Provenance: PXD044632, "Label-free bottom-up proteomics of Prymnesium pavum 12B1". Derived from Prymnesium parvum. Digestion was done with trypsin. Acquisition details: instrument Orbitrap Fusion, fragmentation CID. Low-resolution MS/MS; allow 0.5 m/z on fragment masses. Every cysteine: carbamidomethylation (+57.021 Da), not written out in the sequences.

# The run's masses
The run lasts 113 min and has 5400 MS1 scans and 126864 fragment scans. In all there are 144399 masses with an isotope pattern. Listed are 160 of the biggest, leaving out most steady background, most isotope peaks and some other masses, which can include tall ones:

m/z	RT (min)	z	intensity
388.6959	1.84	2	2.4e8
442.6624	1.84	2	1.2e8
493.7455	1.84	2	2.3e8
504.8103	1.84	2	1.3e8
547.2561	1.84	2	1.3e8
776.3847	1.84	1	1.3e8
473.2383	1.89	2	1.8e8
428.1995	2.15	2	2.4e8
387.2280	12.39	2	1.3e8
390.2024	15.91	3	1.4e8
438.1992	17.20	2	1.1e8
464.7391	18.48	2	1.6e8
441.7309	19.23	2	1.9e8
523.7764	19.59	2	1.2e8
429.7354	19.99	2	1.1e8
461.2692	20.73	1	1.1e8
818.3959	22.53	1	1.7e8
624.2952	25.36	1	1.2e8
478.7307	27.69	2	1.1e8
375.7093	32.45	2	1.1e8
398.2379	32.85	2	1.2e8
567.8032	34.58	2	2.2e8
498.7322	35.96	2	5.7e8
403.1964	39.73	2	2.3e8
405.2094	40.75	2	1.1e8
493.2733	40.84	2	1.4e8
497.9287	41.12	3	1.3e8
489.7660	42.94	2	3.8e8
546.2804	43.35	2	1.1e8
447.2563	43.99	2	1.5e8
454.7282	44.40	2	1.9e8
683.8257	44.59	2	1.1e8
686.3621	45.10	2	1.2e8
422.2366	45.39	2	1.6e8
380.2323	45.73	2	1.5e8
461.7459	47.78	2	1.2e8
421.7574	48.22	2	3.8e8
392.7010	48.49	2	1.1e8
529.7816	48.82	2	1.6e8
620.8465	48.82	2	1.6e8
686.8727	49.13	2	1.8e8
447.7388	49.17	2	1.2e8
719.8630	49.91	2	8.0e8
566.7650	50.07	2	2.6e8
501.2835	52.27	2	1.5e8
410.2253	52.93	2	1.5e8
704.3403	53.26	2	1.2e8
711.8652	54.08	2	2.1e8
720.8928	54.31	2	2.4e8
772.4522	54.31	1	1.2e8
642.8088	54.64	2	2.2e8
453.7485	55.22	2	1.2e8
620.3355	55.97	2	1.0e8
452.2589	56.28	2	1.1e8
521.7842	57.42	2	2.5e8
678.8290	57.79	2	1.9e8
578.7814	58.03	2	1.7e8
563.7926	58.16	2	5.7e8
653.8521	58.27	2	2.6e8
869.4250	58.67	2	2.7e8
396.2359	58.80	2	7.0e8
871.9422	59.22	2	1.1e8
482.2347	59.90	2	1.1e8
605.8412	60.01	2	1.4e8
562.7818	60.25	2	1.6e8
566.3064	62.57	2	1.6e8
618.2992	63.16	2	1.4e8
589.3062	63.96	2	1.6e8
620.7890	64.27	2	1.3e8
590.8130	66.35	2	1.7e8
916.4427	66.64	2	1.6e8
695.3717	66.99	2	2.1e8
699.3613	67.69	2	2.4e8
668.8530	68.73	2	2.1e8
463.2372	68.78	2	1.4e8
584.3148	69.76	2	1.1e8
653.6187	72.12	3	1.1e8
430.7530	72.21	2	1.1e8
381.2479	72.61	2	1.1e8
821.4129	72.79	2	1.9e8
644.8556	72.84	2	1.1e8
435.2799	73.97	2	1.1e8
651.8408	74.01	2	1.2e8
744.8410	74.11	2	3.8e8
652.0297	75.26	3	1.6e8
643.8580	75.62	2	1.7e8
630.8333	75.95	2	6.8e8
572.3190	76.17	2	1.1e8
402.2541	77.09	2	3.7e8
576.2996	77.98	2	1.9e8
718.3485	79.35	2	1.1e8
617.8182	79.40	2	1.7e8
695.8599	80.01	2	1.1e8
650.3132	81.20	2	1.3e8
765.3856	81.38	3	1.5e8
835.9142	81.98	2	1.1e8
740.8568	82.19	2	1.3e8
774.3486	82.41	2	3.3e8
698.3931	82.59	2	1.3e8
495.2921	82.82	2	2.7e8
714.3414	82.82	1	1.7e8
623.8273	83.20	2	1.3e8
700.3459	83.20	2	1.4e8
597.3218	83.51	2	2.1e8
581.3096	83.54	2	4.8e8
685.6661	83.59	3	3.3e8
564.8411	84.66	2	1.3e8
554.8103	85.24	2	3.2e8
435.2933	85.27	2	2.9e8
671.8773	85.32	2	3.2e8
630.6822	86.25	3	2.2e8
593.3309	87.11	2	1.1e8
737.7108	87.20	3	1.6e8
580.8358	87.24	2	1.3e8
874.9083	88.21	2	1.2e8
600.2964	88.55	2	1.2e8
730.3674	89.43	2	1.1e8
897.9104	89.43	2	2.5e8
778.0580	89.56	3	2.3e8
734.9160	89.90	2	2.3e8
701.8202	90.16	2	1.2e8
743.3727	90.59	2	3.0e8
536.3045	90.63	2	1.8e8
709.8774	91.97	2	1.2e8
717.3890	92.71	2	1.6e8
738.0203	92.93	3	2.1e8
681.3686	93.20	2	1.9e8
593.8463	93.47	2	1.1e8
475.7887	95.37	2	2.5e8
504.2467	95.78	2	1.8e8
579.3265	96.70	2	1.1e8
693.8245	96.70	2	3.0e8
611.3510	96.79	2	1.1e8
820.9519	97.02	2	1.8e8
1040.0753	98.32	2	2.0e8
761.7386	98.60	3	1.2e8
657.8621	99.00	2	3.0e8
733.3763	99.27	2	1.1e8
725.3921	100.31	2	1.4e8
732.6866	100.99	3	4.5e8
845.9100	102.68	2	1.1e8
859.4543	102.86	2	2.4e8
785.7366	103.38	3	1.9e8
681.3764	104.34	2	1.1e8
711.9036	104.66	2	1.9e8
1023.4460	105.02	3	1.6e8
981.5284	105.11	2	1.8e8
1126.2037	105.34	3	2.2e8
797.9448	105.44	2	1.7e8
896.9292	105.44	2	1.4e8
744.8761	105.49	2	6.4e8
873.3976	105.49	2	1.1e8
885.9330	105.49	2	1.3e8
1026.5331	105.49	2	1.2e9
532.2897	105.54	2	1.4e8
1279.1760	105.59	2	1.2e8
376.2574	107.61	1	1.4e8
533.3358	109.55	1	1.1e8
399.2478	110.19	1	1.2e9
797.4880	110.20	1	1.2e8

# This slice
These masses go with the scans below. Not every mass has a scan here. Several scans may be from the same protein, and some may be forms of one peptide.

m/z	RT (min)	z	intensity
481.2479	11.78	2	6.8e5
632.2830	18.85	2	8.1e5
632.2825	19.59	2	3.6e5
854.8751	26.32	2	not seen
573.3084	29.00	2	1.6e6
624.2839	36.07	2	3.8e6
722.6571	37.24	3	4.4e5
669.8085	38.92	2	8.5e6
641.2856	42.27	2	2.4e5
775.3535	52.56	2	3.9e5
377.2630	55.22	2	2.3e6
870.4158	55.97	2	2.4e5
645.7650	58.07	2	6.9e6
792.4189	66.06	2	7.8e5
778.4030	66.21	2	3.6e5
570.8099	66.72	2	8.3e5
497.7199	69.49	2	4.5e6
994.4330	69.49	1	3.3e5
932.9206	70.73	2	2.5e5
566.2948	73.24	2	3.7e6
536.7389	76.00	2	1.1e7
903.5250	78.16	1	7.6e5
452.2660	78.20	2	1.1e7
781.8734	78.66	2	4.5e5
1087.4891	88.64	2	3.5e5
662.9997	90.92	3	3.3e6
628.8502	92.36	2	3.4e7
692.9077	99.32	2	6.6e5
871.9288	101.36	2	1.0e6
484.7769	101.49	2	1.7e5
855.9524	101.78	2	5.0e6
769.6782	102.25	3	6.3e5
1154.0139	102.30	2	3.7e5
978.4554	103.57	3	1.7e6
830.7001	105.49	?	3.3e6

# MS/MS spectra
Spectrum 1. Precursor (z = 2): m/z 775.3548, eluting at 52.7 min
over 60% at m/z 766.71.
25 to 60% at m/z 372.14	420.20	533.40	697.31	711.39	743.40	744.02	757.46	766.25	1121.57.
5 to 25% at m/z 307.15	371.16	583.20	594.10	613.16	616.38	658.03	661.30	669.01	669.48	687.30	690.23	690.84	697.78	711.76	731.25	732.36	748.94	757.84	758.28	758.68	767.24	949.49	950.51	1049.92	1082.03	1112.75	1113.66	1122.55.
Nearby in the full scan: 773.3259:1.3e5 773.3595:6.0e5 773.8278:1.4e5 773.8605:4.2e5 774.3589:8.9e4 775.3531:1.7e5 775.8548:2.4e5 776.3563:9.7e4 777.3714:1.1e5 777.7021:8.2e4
Possible peptides:
1) GVGSQGDGCAQLLCK | secure, 99%
Fragment ions:
307.15	y2+
420.20	y3+
533.40	y4+
583.20	b7-H2O+
661.30	y5+
669.01	y12++
697.31	y13++
732.36	y6+
766.71	precursor-H2O++
949.49	y8+
1121.57	y10+
1122.55	y10+ M+1

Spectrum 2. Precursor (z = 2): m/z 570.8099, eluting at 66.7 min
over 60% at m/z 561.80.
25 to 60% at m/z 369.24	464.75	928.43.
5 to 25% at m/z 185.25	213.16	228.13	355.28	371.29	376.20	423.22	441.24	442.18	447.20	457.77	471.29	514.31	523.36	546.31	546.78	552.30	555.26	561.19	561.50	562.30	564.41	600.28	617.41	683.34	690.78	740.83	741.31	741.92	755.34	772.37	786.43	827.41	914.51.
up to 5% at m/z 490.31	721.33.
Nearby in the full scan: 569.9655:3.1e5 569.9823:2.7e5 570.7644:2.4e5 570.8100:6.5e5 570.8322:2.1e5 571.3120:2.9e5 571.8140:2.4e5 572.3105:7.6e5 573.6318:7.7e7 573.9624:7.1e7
Possible peptides: no reliable match

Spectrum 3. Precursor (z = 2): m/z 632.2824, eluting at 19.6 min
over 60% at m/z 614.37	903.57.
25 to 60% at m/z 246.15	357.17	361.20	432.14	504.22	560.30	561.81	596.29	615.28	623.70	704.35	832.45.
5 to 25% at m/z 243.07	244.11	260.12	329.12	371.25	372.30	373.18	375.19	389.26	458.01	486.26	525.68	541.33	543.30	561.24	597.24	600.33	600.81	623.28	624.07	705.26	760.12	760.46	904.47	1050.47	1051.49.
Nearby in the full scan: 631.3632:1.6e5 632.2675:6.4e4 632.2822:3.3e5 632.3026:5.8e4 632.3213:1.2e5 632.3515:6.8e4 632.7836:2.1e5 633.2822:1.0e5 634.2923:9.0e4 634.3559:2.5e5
Possible peptides:
1) AAAM[+15.9949]AQAEEEAR | secure, 99%
Fragment ions:
246.15	y2+
357.17	y3-H2O+
361.20	b4+
375.19	y3+
432.14	b5+
486.26	y4-H2O+
504.22	y4+
525.68	y9++
543.30	b6-NH3+
560.30	b6+
623.70	precursor-H2O++
704.35	y6+
705.26	y6+ M+1
760.46	b8+
832.45	y7+
903.57	y8+
904.47	y8+ M+1
1050.47	y9+
1051.49	y9+ M+1

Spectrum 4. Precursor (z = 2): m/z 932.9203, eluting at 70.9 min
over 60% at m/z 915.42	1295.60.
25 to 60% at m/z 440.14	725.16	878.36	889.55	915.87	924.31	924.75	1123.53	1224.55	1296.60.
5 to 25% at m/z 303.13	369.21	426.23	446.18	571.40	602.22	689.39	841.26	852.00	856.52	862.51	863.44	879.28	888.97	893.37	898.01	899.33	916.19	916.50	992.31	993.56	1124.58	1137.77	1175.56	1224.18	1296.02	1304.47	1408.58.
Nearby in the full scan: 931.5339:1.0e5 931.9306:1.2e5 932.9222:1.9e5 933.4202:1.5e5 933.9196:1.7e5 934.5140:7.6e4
Possible peptides: unidentified

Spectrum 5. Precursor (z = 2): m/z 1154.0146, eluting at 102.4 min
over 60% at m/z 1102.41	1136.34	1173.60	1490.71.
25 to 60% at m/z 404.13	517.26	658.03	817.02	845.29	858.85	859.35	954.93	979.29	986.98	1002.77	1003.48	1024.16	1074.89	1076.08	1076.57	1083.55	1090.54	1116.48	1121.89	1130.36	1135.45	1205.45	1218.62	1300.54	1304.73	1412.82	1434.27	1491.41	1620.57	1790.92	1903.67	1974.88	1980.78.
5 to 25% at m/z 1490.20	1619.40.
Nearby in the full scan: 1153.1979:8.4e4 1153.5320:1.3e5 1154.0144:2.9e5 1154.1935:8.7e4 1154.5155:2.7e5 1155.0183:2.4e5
Possible peptides:
1) TAEESAVEGEMAEQAQEIAEGK | probable, 90%
Fragment ions:
404.13	y4+
517.26	y5+
845.29	y8+
1003.48	b10+
1102.41	y10+
1116.48	b11-H2O+
1173.60	y11+
1205.45	b12+
1304.73	y12+
1490.71	y14+
1790.92	b17+
1903.67	b18+
1974.88	b19+

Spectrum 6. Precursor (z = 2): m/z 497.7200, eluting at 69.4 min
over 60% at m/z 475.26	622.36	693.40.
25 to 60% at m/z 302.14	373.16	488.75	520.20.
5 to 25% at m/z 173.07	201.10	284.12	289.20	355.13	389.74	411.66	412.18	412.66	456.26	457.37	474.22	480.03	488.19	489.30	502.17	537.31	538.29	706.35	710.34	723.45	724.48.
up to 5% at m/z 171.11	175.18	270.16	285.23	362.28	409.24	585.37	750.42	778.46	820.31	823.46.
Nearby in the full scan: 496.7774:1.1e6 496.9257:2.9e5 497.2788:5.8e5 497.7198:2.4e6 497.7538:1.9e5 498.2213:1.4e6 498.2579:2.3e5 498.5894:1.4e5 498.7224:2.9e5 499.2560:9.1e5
Possible peptides:
1) DGEAFWNR | secure, 99%
Fragment ions:
173.07	b2+
175.18	y1+
284.12	b3-H2O+
289.20	y2+
302.14	b3+
355.13	b4-H2O+
373.16	b4+
475.26	y3+
488.75	precursor-H2O++
502.17	b5-H2O+
520.20	b5+
622.36	y4+
693.40	y5+
706.35	b6+
820.31	b7+

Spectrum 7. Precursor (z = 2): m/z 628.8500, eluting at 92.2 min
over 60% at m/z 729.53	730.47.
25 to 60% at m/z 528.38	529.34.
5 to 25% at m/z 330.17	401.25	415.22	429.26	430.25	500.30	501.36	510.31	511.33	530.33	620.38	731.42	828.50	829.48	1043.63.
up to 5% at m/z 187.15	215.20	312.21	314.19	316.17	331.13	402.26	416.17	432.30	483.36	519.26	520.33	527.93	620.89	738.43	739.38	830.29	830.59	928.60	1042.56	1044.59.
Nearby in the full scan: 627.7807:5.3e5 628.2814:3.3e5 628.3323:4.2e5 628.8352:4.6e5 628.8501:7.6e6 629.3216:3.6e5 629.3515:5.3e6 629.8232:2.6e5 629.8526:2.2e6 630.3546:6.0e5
Possible peptides:
1) LTDVVPISWAR | secure, 99%
Fragment ions:
187.15	a2+
215.20	b2+
312.21	b3-H2O+
330.17	b3+
401.25	a4+
415.22	y3-NH3+
429.26	b4+
432.30	y3+
500.30	a5+
510.31	b5-H2O+
511.33	b5-NH3+
519.26	y4+
528.38	b5+
729.53	y6+
738.43	b7+
828.50	y7+
1042.56	y9+

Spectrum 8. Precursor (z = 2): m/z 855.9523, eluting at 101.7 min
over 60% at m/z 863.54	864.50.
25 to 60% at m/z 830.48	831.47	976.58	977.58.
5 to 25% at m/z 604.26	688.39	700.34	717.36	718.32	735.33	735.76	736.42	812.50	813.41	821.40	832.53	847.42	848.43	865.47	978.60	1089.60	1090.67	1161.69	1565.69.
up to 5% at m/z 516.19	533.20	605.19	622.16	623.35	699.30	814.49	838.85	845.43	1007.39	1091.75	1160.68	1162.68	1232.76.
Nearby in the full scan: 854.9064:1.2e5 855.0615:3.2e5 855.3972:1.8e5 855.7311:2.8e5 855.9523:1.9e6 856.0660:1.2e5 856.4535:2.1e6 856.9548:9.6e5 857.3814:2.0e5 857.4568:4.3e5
Possible peptides:
1) SSFASAALLPTSGAFGVK | probable, 90%
Fragment ions:
533.20	b6-H2O+
604.26	b7-H2O+
622.16	b7+
717.36	b8-H2O+
735.33	b8+
812.50	y17++
830.48	b9-H2O+
845.43	y9-H2O+
848.43	b9+
863.54	y9+
976.58	y10+
1089.60	y11+
1160.68	y12+

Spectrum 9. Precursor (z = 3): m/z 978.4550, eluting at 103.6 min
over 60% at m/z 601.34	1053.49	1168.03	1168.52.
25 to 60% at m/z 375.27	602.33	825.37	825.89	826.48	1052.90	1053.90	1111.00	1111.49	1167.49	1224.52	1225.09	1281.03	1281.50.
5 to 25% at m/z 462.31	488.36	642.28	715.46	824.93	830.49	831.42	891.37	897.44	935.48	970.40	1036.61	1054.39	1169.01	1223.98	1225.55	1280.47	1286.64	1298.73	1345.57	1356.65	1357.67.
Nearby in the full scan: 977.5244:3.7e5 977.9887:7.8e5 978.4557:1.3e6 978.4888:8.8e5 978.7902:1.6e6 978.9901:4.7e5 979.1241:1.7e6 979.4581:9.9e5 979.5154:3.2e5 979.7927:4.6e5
Possible peptides:
1) VFQLLNDPDATAPGDYKFDPM[+15.9949]NFSSK | probable, 90%
Fragment ions:
375.27	b3+
488.36	b4+
601.34	b5+
602.33	b5+ M+1
715.46	b6+
825.37	y14++
826.48	y7+
830.49	b7+
1052.90	y19++
1167.49	y21++ or b21-H2O++
1223.98	y22++
1280.47	y23++

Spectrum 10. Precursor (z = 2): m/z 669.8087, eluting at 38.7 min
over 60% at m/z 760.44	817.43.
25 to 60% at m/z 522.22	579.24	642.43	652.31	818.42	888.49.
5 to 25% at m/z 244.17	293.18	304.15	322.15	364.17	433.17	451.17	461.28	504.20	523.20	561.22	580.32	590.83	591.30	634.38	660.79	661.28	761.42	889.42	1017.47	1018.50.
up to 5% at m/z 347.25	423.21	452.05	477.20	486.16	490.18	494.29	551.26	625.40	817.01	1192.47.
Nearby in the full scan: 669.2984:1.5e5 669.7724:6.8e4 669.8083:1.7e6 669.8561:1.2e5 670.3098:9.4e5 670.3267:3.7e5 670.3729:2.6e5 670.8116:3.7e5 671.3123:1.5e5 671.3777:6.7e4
Possible peptides:
1) ASYEAGPSDNSLK | secure, 99%
Fragment ions:
304.15	b3-H2O+
322.15	b3+
347.25	y3+
423.21	a4+
433.17	b4-H2O+
451.17	b4+
452.05	b4+ M+1
461.28	y4+
494.29	a5+
504.20	b5-H2O+
522.22	b5+
523.20	b5+ M+1
551.26	a6+
561.22	b6-H2O+
579.24	b6+
580.32	b6+ M+1
590.83	y11++
625.40	y12-H2O++
634.38	y12++
660.79	precursor-H2O++
760.44	y7+
761.42	y7+ M+1
817.43	y8+
818.42	y8+ M+1
888.49	y9+
889.42	y9+ M+1
1017.47	y10+
1018.50	y10+ M+1
1192.47	b12+

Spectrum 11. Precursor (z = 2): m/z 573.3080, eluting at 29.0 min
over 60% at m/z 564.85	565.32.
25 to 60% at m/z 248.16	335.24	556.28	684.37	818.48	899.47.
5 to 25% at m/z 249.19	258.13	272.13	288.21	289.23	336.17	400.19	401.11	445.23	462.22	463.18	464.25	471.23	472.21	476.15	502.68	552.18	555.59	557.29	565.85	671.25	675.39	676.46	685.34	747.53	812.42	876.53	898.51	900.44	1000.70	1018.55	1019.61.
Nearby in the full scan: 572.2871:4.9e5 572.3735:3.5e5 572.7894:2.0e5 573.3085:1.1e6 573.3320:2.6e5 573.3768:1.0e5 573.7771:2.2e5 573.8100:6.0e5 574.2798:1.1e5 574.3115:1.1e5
Possible peptides:
1) AAQEAVLQTSK | secure, 98%
Fragment ions:
335.24	y3+
400.19	b4+
445.23	y4-H2O+
463.18	y4+
471.23	b5+
675.39	y6+

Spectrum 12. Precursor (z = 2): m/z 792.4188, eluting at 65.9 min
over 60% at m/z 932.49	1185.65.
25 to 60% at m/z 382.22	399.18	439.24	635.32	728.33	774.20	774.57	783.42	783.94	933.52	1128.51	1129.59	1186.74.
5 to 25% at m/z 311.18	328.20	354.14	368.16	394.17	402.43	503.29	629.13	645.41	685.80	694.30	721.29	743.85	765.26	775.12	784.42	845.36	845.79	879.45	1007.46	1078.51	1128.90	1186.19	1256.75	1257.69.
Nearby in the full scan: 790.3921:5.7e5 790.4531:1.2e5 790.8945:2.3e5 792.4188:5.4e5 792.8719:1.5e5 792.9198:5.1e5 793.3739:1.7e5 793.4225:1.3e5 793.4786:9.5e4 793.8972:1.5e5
Possible peptides:
1) AAANAGPVSEAAATAIAK | secure, 99%
Fragment ions:
311.18	b4-NH3+
328.20	b4+
382.22	b5-NH3+
399.18	b5+
439.24	b6-NH3+
503.29	y5+
629.13	y14++
635.32	b8-NH3+
645.41	y7+
685.80	y15++
721.29	b9-H2O+ or y16++
783.42	precursor-H2O++
845.36	y9+
932.49	y10+
933.52	y10+ M+1
1128.51	y12+
1185.65	y13+
1256.75	y14+
1257.69	y14+ M+1

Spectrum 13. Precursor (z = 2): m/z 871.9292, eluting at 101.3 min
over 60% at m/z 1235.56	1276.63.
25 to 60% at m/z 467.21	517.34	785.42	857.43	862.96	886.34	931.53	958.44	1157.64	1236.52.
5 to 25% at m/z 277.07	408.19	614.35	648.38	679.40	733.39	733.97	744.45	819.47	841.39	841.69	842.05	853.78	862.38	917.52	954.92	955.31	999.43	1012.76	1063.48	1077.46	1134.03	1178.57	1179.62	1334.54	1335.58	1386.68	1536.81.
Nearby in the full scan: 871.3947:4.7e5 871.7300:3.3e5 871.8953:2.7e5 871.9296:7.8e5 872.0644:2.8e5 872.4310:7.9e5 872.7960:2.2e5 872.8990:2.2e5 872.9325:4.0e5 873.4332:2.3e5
Possible peptides:
1) SGIVTQSALTGGGFPYTS | probable, 90%
Fragment ions:
467.21	y4+
614.35	y5+
744.45	b8+
785.42	y8+
857.43	b9+
862.96	precursor-H2O++
886.34	y9+
958.44	b10+
999.43	y10+
1157.64	y12+
1276.63	b14+
1386.68	y14+
1536.81	b16+

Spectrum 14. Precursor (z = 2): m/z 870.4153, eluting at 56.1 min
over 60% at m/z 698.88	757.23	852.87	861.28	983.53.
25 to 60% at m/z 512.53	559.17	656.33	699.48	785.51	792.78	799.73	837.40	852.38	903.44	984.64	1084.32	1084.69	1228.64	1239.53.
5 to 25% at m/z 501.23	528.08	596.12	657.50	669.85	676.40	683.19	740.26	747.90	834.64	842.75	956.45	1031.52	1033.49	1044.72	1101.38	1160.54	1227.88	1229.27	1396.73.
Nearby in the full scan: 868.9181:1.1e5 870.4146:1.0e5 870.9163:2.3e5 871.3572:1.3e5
Possible peptides:
1) VEDPSQTPTPELSPDK | probable, 90%
Fragment ions:
528.08	b5+
559.17	y5+
656.33	b6+
657.50	b6+ M+1
698.88	y13++
740.26	b7-NH3+
757.23	b7+
785.51	y7+
837.40	b8-NH3+
861.28	precursor-H2O++
983.53	y9+
984.64	y9+ M+1
1084.32	y10+
1396.73	y13+

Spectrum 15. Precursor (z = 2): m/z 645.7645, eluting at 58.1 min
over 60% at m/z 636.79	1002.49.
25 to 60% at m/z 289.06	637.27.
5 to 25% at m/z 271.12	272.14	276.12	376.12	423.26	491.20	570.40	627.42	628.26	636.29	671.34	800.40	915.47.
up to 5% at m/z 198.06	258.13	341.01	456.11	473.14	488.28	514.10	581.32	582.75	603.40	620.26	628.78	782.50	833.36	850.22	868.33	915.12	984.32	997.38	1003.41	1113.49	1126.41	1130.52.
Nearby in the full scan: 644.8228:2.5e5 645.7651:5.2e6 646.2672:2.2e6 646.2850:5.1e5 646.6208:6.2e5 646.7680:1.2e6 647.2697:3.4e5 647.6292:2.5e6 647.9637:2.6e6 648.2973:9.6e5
Possible peptides:
1) CQSDETFFEK | secure, 99%
Fragment ions:
258.13	y2-H2O+
271.12	b2-H2O+
272.14	b2-NH3+
276.12	y2+
289.06	b2+
376.12	b3+
423.26	y3+
473.14	b4-H2O+
491.20	b4+
570.40	y4+
620.26	b5+
636.79	precursor-H2O++
671.34	y5+
782.50	y6-H2O+
800.40	y6+
850.22	b7-H2O+
868.33	b7+
915.47	y7+
997.38	b8-H2O+
1002.49	y8+
1003.41	y8+ M+1
1113.49	y9-NH3+
1126.41	b9-H2O+
1130.52	y9+

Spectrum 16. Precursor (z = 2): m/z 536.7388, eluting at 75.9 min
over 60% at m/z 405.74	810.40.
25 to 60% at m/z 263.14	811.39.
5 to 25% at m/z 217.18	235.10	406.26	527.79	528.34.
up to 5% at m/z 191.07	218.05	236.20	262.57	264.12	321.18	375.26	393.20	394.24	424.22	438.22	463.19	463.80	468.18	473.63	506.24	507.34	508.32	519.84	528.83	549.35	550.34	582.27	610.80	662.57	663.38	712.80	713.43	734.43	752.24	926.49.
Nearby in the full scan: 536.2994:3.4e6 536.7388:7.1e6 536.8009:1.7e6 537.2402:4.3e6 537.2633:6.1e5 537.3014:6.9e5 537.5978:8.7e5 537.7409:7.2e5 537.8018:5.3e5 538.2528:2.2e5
Possible peptides:
1) FDPMNFSSK | secure, 99%
Fragment ions:
217.18	y2-NH3+
235.10	a2+
263.14	b2+
321.18	y3+
405.74	y7++
527.79	precursor-H2O++
582.27	y5+
713.43	y6+
734.43	b6-H2O+
810.40	y7+
811.39	y7+ M+1

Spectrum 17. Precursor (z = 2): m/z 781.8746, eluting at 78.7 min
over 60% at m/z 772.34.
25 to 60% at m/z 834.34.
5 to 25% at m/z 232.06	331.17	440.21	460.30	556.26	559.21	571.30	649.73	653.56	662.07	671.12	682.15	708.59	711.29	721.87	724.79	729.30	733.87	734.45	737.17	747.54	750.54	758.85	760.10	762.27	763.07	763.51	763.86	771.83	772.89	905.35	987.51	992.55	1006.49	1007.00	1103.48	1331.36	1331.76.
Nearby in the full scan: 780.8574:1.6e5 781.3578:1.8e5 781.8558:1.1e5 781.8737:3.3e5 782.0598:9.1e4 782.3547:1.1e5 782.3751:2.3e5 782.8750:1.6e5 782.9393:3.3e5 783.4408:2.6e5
Possible peptides:
1) SAVEALSAGDMAEVGR | secure, 99%
Fragment ions:
232.06	y2+
331.17	y3+
440.21	b5-H2O+
460.30	y4+
571.30	b6+
653.56	y13++
662.07	y6+
711.29	b8-H2O+
729.30	b8+
772.89	precursor-H2O++
834.34	y8+
905.35	y9+
992.55	y10+
1103.48	b12+
1331.76	b14+

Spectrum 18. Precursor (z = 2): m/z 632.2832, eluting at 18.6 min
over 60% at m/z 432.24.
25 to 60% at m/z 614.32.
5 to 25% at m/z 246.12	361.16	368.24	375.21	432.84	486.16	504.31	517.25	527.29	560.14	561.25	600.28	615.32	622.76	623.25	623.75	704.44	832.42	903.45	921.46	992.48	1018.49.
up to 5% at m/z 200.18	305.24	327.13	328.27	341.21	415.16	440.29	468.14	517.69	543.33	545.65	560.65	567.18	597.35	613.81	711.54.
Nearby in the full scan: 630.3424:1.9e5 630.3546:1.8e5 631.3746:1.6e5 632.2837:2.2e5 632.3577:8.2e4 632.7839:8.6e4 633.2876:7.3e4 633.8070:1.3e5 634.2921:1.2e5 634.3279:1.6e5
Same precursor as scan 3. Shared peaks include scan 3's b5+, b6+, y2+, y3+, y4+, y6+, y7+ and y8+.
Possible peptides:
1) AAAM[+15.9949]AQAEEEAR | secure, 99%
Fragment ions:
246.12	y2+
361.16	b4+
375.21	y3+
415.16	b5-NH3+
432.24	b5+
504.31	y4+
543.33	b6-NH3+
560.14	b6+
561.25	y10++
614.32	b7-NH3+
704.44	y6+
832.42	y7+
903.45	y8+
1018.49	b10+

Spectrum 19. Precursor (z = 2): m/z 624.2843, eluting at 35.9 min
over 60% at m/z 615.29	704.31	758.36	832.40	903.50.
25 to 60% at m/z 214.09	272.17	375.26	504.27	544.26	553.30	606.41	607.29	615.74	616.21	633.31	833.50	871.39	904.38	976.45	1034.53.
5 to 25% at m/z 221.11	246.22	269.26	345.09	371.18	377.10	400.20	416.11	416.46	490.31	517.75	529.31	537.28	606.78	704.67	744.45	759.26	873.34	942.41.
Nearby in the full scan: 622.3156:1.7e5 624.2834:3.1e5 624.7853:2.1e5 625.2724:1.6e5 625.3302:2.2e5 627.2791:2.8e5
Relative to scan 3, this peptide measures about 16.00 Da lighter. Recurring here: that scan's y2+, y3+, y4+, y6+, y7+ and y8+. Moved by the same mass: scan 3's b4+ to 345.09, b5+ to 416.11, b6+ to 544.26, b8+ to 744.45, y9+ to 1034.53.
Possible peptides:
1) AAAMAQAEEEAR | secure, 99%
Fragment ions:
214.09	b3+
246.22	y2+
345.09	b4+
375.26	y3+
416.11	b5+
504.27	y4+
517.75	y9++
544.26	b6+
553.30	y10++
633.31	y5+
704.31	y6+
744.45	b8+
832.40	y7+
833.50	y7+ M+1
873.34	b9+
903.50	y8+
904.38	y8+ M+1
1034.53	y9+

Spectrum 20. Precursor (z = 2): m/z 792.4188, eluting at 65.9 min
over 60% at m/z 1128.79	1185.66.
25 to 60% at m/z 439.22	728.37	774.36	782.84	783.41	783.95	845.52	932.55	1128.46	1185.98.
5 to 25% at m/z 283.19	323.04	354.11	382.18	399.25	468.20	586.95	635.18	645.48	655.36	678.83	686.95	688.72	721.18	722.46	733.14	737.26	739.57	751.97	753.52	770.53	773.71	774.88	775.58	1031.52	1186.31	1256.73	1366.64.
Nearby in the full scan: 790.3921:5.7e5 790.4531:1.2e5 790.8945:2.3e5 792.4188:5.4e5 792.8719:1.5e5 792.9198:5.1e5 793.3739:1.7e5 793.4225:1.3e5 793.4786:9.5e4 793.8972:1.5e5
The same precursor as scan 12 and at about the same time. Recurring here: scan 12's b5+, y7+, y9+, y10+, y12+, y13+ and y14+.
Possible peptides:
1) AAANAGPVSEAAATAIAK | secure, 98%
Fragment ions:
382.18	b5-NH3+
399.25	b5+
439.22	b6-NH3+
645.48	y7+
722.46	b9-NH3+
783.41	precursor-H2O++
845.52	y9+
932.55	y10+
1031.52	y11+
1128.79	y12+
1185.66	y13+
1256.73	y14+
1366.64	b16+

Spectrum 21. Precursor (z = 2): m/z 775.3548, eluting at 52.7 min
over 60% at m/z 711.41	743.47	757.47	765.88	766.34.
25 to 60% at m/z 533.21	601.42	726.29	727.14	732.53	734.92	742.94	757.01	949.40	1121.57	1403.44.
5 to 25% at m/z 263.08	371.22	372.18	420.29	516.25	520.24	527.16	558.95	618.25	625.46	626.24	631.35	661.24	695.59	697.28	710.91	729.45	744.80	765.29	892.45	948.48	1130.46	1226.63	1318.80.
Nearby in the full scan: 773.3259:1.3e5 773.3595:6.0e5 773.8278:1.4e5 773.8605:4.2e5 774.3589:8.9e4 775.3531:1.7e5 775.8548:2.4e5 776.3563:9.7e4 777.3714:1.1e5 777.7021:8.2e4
Same precursor as scan 1 and at about the same time. Shared peaks include scan 1's y3+, y4+, y5+, y6+, y8+, y10+ and y13++.
Possible peptides:
1) GVGSQGDGCAQLLCK | secure, 99%
Fragment ions:
420.29	y3+
516.25	y4-NH3+
533.21	y4+
601.42	b7+
625.46	y11++
661.24	y5+
697.28	y13++
732.53	y6+
765.88	precursor-H2O++
892.45	y7+
949.40	y8+
1121.57	y10+
1130.46	b12+
1226.63	b13-NH3+
1403.44	b14+

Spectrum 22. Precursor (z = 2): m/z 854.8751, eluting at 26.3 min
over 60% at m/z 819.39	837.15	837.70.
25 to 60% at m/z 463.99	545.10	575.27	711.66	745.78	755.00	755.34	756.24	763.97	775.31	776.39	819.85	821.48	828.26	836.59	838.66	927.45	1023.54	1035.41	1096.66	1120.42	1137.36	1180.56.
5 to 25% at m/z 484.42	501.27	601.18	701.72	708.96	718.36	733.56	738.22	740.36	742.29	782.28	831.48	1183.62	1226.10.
Possible peptides:
1) AEQATAEETNAEESTK | uncertain, 55%
2) something else | uncertain, 45%
Fragment ions:
463.99	y4+
501.27	b5+
575.27	y5-H2O+
755.00	y14++
819.39	y15++
1120.42	y10-NH3+
1137.36	y10+

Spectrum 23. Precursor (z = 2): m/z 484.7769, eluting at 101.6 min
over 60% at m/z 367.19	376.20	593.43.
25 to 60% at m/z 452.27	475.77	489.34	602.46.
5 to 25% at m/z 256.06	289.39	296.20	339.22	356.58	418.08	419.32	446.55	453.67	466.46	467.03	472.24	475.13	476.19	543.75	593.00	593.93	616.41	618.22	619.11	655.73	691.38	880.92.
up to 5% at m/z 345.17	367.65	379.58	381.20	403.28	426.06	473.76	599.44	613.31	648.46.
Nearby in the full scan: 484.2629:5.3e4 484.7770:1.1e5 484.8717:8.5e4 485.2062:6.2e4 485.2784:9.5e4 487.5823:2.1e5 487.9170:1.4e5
Possible peptides:
1) [-17.0265]-QIAALLSNR | secure, 98%
Fragment ions:
289.39	y2+
296.20	b3+
339.22	a4+
367.19	b4+
376.20	y3+
472.24	y4-NH3+
475.77	precursor-H2O++
489.34	y4+
593.43	b6+
602.46	y5+

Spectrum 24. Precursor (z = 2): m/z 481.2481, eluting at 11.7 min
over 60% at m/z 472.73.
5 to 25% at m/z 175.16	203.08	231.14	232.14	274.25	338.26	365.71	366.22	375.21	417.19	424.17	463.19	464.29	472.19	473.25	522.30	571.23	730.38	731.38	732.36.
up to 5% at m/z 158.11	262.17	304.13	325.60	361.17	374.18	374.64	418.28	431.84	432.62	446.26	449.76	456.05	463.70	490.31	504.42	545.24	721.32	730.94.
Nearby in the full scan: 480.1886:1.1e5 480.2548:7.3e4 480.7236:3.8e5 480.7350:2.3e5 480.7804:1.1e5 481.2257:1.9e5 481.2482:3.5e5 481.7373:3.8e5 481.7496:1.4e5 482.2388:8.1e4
Possible peptides:
1) DASAAEAAKK | uncertain, 40%
2) EGSAISELR | outside chance, 5%
3) something else | uncertain, 55%
The fragments do not clearly separate these candidates.
Fragment ions for the leading candidate:
274.25	b3+
417.19	y4+
418.28	y4+ M+1
472.73	precursor-H2O++
545.24	b6+

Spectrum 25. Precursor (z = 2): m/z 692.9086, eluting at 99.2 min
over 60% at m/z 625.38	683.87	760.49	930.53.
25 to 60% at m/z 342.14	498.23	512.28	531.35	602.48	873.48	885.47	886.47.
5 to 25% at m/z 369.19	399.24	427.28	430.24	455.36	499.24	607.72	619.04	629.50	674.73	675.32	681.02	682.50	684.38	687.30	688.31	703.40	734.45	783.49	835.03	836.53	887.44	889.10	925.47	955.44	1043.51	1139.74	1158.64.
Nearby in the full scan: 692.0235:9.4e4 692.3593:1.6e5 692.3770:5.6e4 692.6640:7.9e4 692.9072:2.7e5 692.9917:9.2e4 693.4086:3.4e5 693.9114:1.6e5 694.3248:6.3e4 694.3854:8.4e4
Possible peptides:
1) LLDIGIGTATALAR | secure, 99%
Fragment ions:
342.14	b3+
427.28	a4+
430.24	y4+
455.36	b4+
512.28	b5+
531.35	y5+
602.48	y6+
625.38	b6+
682.50	b7+
683.87	precursor-H2O++
703.40	y7+
760.49	y8+
783.49	b8+
836.53	b9-H2O+
873.48	y9+
930.53	y10+
955.44	b10+
1043.51	y11+
1139.74	b12+
1158.64	y12+

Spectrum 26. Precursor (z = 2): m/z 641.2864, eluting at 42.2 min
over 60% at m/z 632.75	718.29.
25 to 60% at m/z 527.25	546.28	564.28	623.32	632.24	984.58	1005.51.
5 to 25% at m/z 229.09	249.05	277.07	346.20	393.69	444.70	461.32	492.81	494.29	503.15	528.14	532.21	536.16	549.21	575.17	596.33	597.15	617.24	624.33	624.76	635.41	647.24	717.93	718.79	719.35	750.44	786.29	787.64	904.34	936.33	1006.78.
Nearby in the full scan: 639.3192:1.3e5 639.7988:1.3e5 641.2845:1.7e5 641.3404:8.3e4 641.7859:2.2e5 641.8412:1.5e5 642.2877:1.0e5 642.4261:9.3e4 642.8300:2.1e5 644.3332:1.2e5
Possible peptides:
1) FETSVADADGGGR | secure, 99%
Fragment ions:
249.05	a2+
277.07	b2+
346.20	y4+
461.32	y5+
503.15	y11++
532.21	y6+
536.16	a5+
546.28	b5-H2O+
564.28	b5+
617.24	b6-H2O+
632.75	precursor-H2O++
635.41	b6+
647.24	y7+
718.29	y8+
750.44	b7+
904.34	y10+
936.33	b9+
1005.51	y11+

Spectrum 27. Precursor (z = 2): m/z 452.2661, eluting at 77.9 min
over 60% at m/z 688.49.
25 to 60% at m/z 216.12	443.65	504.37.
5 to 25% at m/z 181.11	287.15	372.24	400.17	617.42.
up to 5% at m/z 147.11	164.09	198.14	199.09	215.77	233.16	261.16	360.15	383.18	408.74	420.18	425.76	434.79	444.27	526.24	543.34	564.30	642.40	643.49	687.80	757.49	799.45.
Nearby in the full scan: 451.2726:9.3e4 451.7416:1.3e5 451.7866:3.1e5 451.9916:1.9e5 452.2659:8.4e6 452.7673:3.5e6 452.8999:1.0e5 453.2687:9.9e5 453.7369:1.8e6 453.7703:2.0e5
Possible peptides:
1) SQAIPFLK | secure, 99%
Fragment ions:
147.11	y1+
198.14	b2-H2O+
199.09	b2-NH3+
216.12	b2+
287.15	b3+
372.24	a4+
400.17	b4+
504.37	y4+
617.42	y5+
688.49	y6+
757.49	b7+

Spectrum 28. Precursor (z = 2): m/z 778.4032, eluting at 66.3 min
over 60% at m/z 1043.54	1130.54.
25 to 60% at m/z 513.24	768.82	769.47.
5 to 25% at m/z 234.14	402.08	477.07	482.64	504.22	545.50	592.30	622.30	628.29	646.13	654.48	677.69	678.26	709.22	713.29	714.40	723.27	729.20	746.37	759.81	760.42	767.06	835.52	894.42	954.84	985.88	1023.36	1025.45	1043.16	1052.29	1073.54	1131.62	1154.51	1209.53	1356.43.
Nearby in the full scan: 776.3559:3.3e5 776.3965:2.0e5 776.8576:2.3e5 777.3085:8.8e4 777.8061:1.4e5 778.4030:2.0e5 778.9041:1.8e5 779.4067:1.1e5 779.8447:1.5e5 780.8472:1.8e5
Possible peptides:
1) ALQLSPSADAAEVQR | secure, 99%
Fragment ions:
402.08	y3+
513.24	b5+
592.30	b6-H2O+
622.30	y12++
769.47	precursor-H2O++
1025.45	b11+
1043.54	y10+
1130.54	y11+
1131.62	y11+ M+1
1154.51	b12+

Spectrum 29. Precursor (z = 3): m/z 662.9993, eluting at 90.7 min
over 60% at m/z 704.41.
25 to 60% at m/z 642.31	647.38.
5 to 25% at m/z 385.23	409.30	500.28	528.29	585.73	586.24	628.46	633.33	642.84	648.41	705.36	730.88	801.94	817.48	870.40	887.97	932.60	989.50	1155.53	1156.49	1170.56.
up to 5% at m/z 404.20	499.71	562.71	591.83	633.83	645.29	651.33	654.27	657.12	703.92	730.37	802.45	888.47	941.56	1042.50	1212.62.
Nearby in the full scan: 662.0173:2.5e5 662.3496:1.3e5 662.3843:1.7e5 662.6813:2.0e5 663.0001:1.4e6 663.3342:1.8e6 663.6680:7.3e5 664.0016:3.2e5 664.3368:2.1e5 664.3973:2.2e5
Possible peptides:
1) KPPGLDGSM[+15.9949]VGDIGFDPLR | probable, 90%
Fragment ions:
385.23	y3+
409.30	y7++
499.71	b10++
500.28	y4+
528.29	b11++
585.73	b12++
633.33	b13-H2O++
642.31	b13++
647.38	y5+
648.41	y5+ M+1
657.12	precursor-H2O+++
704.41	y6+
705.36	y6+ M+1
801.94	b16++
817.48	y7+
932.60	y8+
989.50	y9+
1170.56	b12+

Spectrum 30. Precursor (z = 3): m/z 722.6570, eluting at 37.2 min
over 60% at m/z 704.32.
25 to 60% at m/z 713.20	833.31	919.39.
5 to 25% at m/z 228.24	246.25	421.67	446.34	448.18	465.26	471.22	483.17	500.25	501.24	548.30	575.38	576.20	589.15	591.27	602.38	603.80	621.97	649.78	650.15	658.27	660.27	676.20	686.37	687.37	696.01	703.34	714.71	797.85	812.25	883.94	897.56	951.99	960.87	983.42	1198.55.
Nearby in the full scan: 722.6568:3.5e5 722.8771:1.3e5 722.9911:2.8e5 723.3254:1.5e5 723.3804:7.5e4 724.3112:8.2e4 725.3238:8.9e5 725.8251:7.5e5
Possible peptides:
1) AEQATAEETNAEESTKDDVK | probable, 90%
Fragment ions:
228.24	y2-H2O+
246.25	y2+
446.34	y12+++
483.17	b5-H2O+
797.85	y14++
812.25	b8-H2O+
833.31	y15++
883.94	y16++
919.39	y17++
951.99	b18-H2O++
960.87	b18++
983.42	y18++

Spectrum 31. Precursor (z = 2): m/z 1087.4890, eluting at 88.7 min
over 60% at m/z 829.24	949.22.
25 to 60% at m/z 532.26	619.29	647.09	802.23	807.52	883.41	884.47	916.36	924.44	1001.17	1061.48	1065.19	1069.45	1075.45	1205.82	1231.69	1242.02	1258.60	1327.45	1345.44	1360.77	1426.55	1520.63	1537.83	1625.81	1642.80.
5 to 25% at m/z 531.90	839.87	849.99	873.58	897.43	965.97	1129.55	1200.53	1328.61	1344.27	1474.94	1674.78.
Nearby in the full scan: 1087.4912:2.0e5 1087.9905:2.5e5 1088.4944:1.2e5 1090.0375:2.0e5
Possible peptides:
1) TAAAANAENEWESPLSPMER | secure, 99%
Fragment ions:
532.26	y4+
619.29	y5+
802.23	y13++
829.24	y7+
916.36	y8+
965.97	y17++
1129.55	b11+
1231.69	y10+
1258.60	b12+
1327.45	b13-H2O+
1345.44	b13+
1360.77	y11+
1474.94	y12+
1642.80	b16+
1674.78	y14+

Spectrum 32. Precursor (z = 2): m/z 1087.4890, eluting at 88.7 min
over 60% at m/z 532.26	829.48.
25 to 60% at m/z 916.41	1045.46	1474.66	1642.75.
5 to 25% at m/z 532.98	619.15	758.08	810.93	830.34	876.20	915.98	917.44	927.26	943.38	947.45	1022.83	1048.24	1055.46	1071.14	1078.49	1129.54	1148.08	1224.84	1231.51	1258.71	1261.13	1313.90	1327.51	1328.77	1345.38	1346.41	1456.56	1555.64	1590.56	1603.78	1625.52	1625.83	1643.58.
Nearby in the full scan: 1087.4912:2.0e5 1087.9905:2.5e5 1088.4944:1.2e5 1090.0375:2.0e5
The same precursor as scan 31 and at about the same time. Shared peaks include scan 31's b11+, b16+, y4+, y5+, y7+, y8+, y10+ and y12+.
Possible peptides:
1) TAAAANAENEWESPLSPMER | probable, 90%
Fragment ions:
532.26	y4+
619.15	y5+
829.48	y7+
830.34	y7+ M+1
916.41	y8+
917.44	y8+ M+1
943.38	b10+
1045.46	y9+
1078.49	precursor-H2O++
1129.54	b11+
1231.51	y10+
1327.51	b13-H2O+
1456.56	y12-H2O+
1474.66	y12+
1555.64	b15+
1603.78	y13+
1642.75	b16+
1643.58	b16+ M+1

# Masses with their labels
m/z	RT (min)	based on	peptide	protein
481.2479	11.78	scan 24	DASAAEAAKK (only a guess)	Uncharacterized protein (A0AB34JH56), if the peptide is right
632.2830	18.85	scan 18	AAAM[+15.9949]AQAEEEAR	Uncharacterized protein (A0AB34JH56)
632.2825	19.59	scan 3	AAAM[+15.9949]AQAEEEAR	Uncharacterized protein (A0AB34JH56)
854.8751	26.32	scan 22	AEQATAEETNAEESTK (uncertain)	Uncharacterized protein (A0AB34JH56), if the peptide is right
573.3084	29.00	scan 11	AAQEAVLQTSK	Uncharacterized protein (A0AB34JH56)
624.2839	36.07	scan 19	AAAMAQAEEEAR	Uncharacterized protein (A0AB34JH56)
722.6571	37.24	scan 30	AEQATAEETNAEESTKDDVK	Uncharacterized protein (A0AB34JH56)
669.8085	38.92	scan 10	ASYEAGPSDNSLK	ShKT domain-containing protein (A0AB34JET2)
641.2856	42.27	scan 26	FETSVADADGGGR	diacylglycerol O-acyltransferase (A0AB34J5B1)
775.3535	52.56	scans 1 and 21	GVGSQGDGCAQLLCK	UTP--glucose-1-phosphate uridylyltransferase (A0AB34IVV8)
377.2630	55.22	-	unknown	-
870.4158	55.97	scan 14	VEDPSQTPTPELSPDK	Myb-like domain-containing protein (A0AB34K3K3)
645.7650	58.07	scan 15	CQSDETFFEK	ShKT domain-containing protein (A0AB34JET2)
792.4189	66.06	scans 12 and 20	AAANAGPVSEAAATAIAK	Uncharacterized protein (A0AB34JH56)
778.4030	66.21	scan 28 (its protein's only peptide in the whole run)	ALQLSPSADAAEVQR	Tetratricopeptide repeat protein (A0AB34JSH7) (rests on one peptide)
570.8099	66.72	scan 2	unknown	-
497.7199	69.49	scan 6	DGEAFWNR	ShKT domain-containing protein (A0AB34JET2)
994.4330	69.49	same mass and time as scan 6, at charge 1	DGEAFWNR	ShKT domain-containing protein (A0AB34JET2)
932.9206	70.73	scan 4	unknown	-
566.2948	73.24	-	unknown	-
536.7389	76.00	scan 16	FDPMNFSSK	Uncharacterized protein (A0AB34JJ29)
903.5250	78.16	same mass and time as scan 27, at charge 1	SQAIPFLK	Uncharacterized protein (A0AB34JJ29)
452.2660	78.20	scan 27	SQAIPFLK	Uncharacterized protein (A0AB34JJ29)
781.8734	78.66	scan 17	SAVEALSAGDMAEVGR	UTP--glucose-1-phosphate uridylyltransferase (A0AB34IVV8)
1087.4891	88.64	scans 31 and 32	TAAAANAENEWESPLSPMER	Uncharacterized protein (A0AB34JH56)
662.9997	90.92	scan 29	KPPGLDGSM[+15.9949]VGDIGFDPLR	Uncharacterized protein (A0AB34JJ29)
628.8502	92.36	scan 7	LTDVVPISWAR	Uncharacterized protein (A0AB34JJ29)
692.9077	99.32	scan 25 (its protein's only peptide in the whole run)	LLDIGIGTATALAR	Methyltransferase domain-containing protein (A0AB34JIH5) (rests on one peptide)
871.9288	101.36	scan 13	SGIVTQSALTGGGFPYTS	Uncharacterized protein (A0AB34JJ29)
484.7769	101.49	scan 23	[-17.0265]-QIAALLSNR	Myb-like domain-containing protein (A0AB34K3K3)
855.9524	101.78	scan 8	SSFASAALLPTSGAFGVK	ShKT domain-containing protein (A0AB34JET2)
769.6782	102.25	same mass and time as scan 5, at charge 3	TAEESAVEGEMAEQAQEIAEGK	Uncharacterized protein (A0AB34JH56)
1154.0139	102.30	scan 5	TAEESAVEGEMAEQAQEIAEGK	Uncharacterized protein (A0AB34JH56)
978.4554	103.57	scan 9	VFQLLNDPDATAPGDYKFDPM[+15.9949]NFSSK	Uncharacterized protein (A0AB34JJ29)
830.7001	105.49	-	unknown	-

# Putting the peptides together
- Scans 1, 17 and 21: 2 peptides of UTP--glucose-1-phosphate uridylyltransferase (AB1Y20_008093, A0AB34IVV8). These scans cover residues 254-269 and 313-327 of its 659 residues.
- Scans 3, 5, 11, 12, 18, 19, 20, 30, 31 and 32: 6 peptides of Uncharacterized protein (AB1Y20_022011, A0AB34JH56). These scans cover residues 130-140, 249-266, 315-336, 403-422, 506-517 and 985-1004 of its 1009 residues. Scans 22 and 24 may belong here too.
- Scans 6, 8, 10 and 15: 4 peptides of ShKT domain-containing protein (AB1Y20_022806, A0AB34JET2). These scans cover residues 112-129 and 267-297 of its 391 residues.
- Scans 7, 9, 13, 16, 27 and 29: 6 peptides of Uncharacterized protein (AB1Y20_020976, A0AB34JJ29). These scans cover residues 36-73, 139-164 and 189-206 of its 206 residues.
- Scans 14 and 23: 2 peptides of Myb-like domain-containing protein (AB1Y20_010126, A0AB34K3K3). These scans cover residues 66-81 and 258-266 of its 441 residues.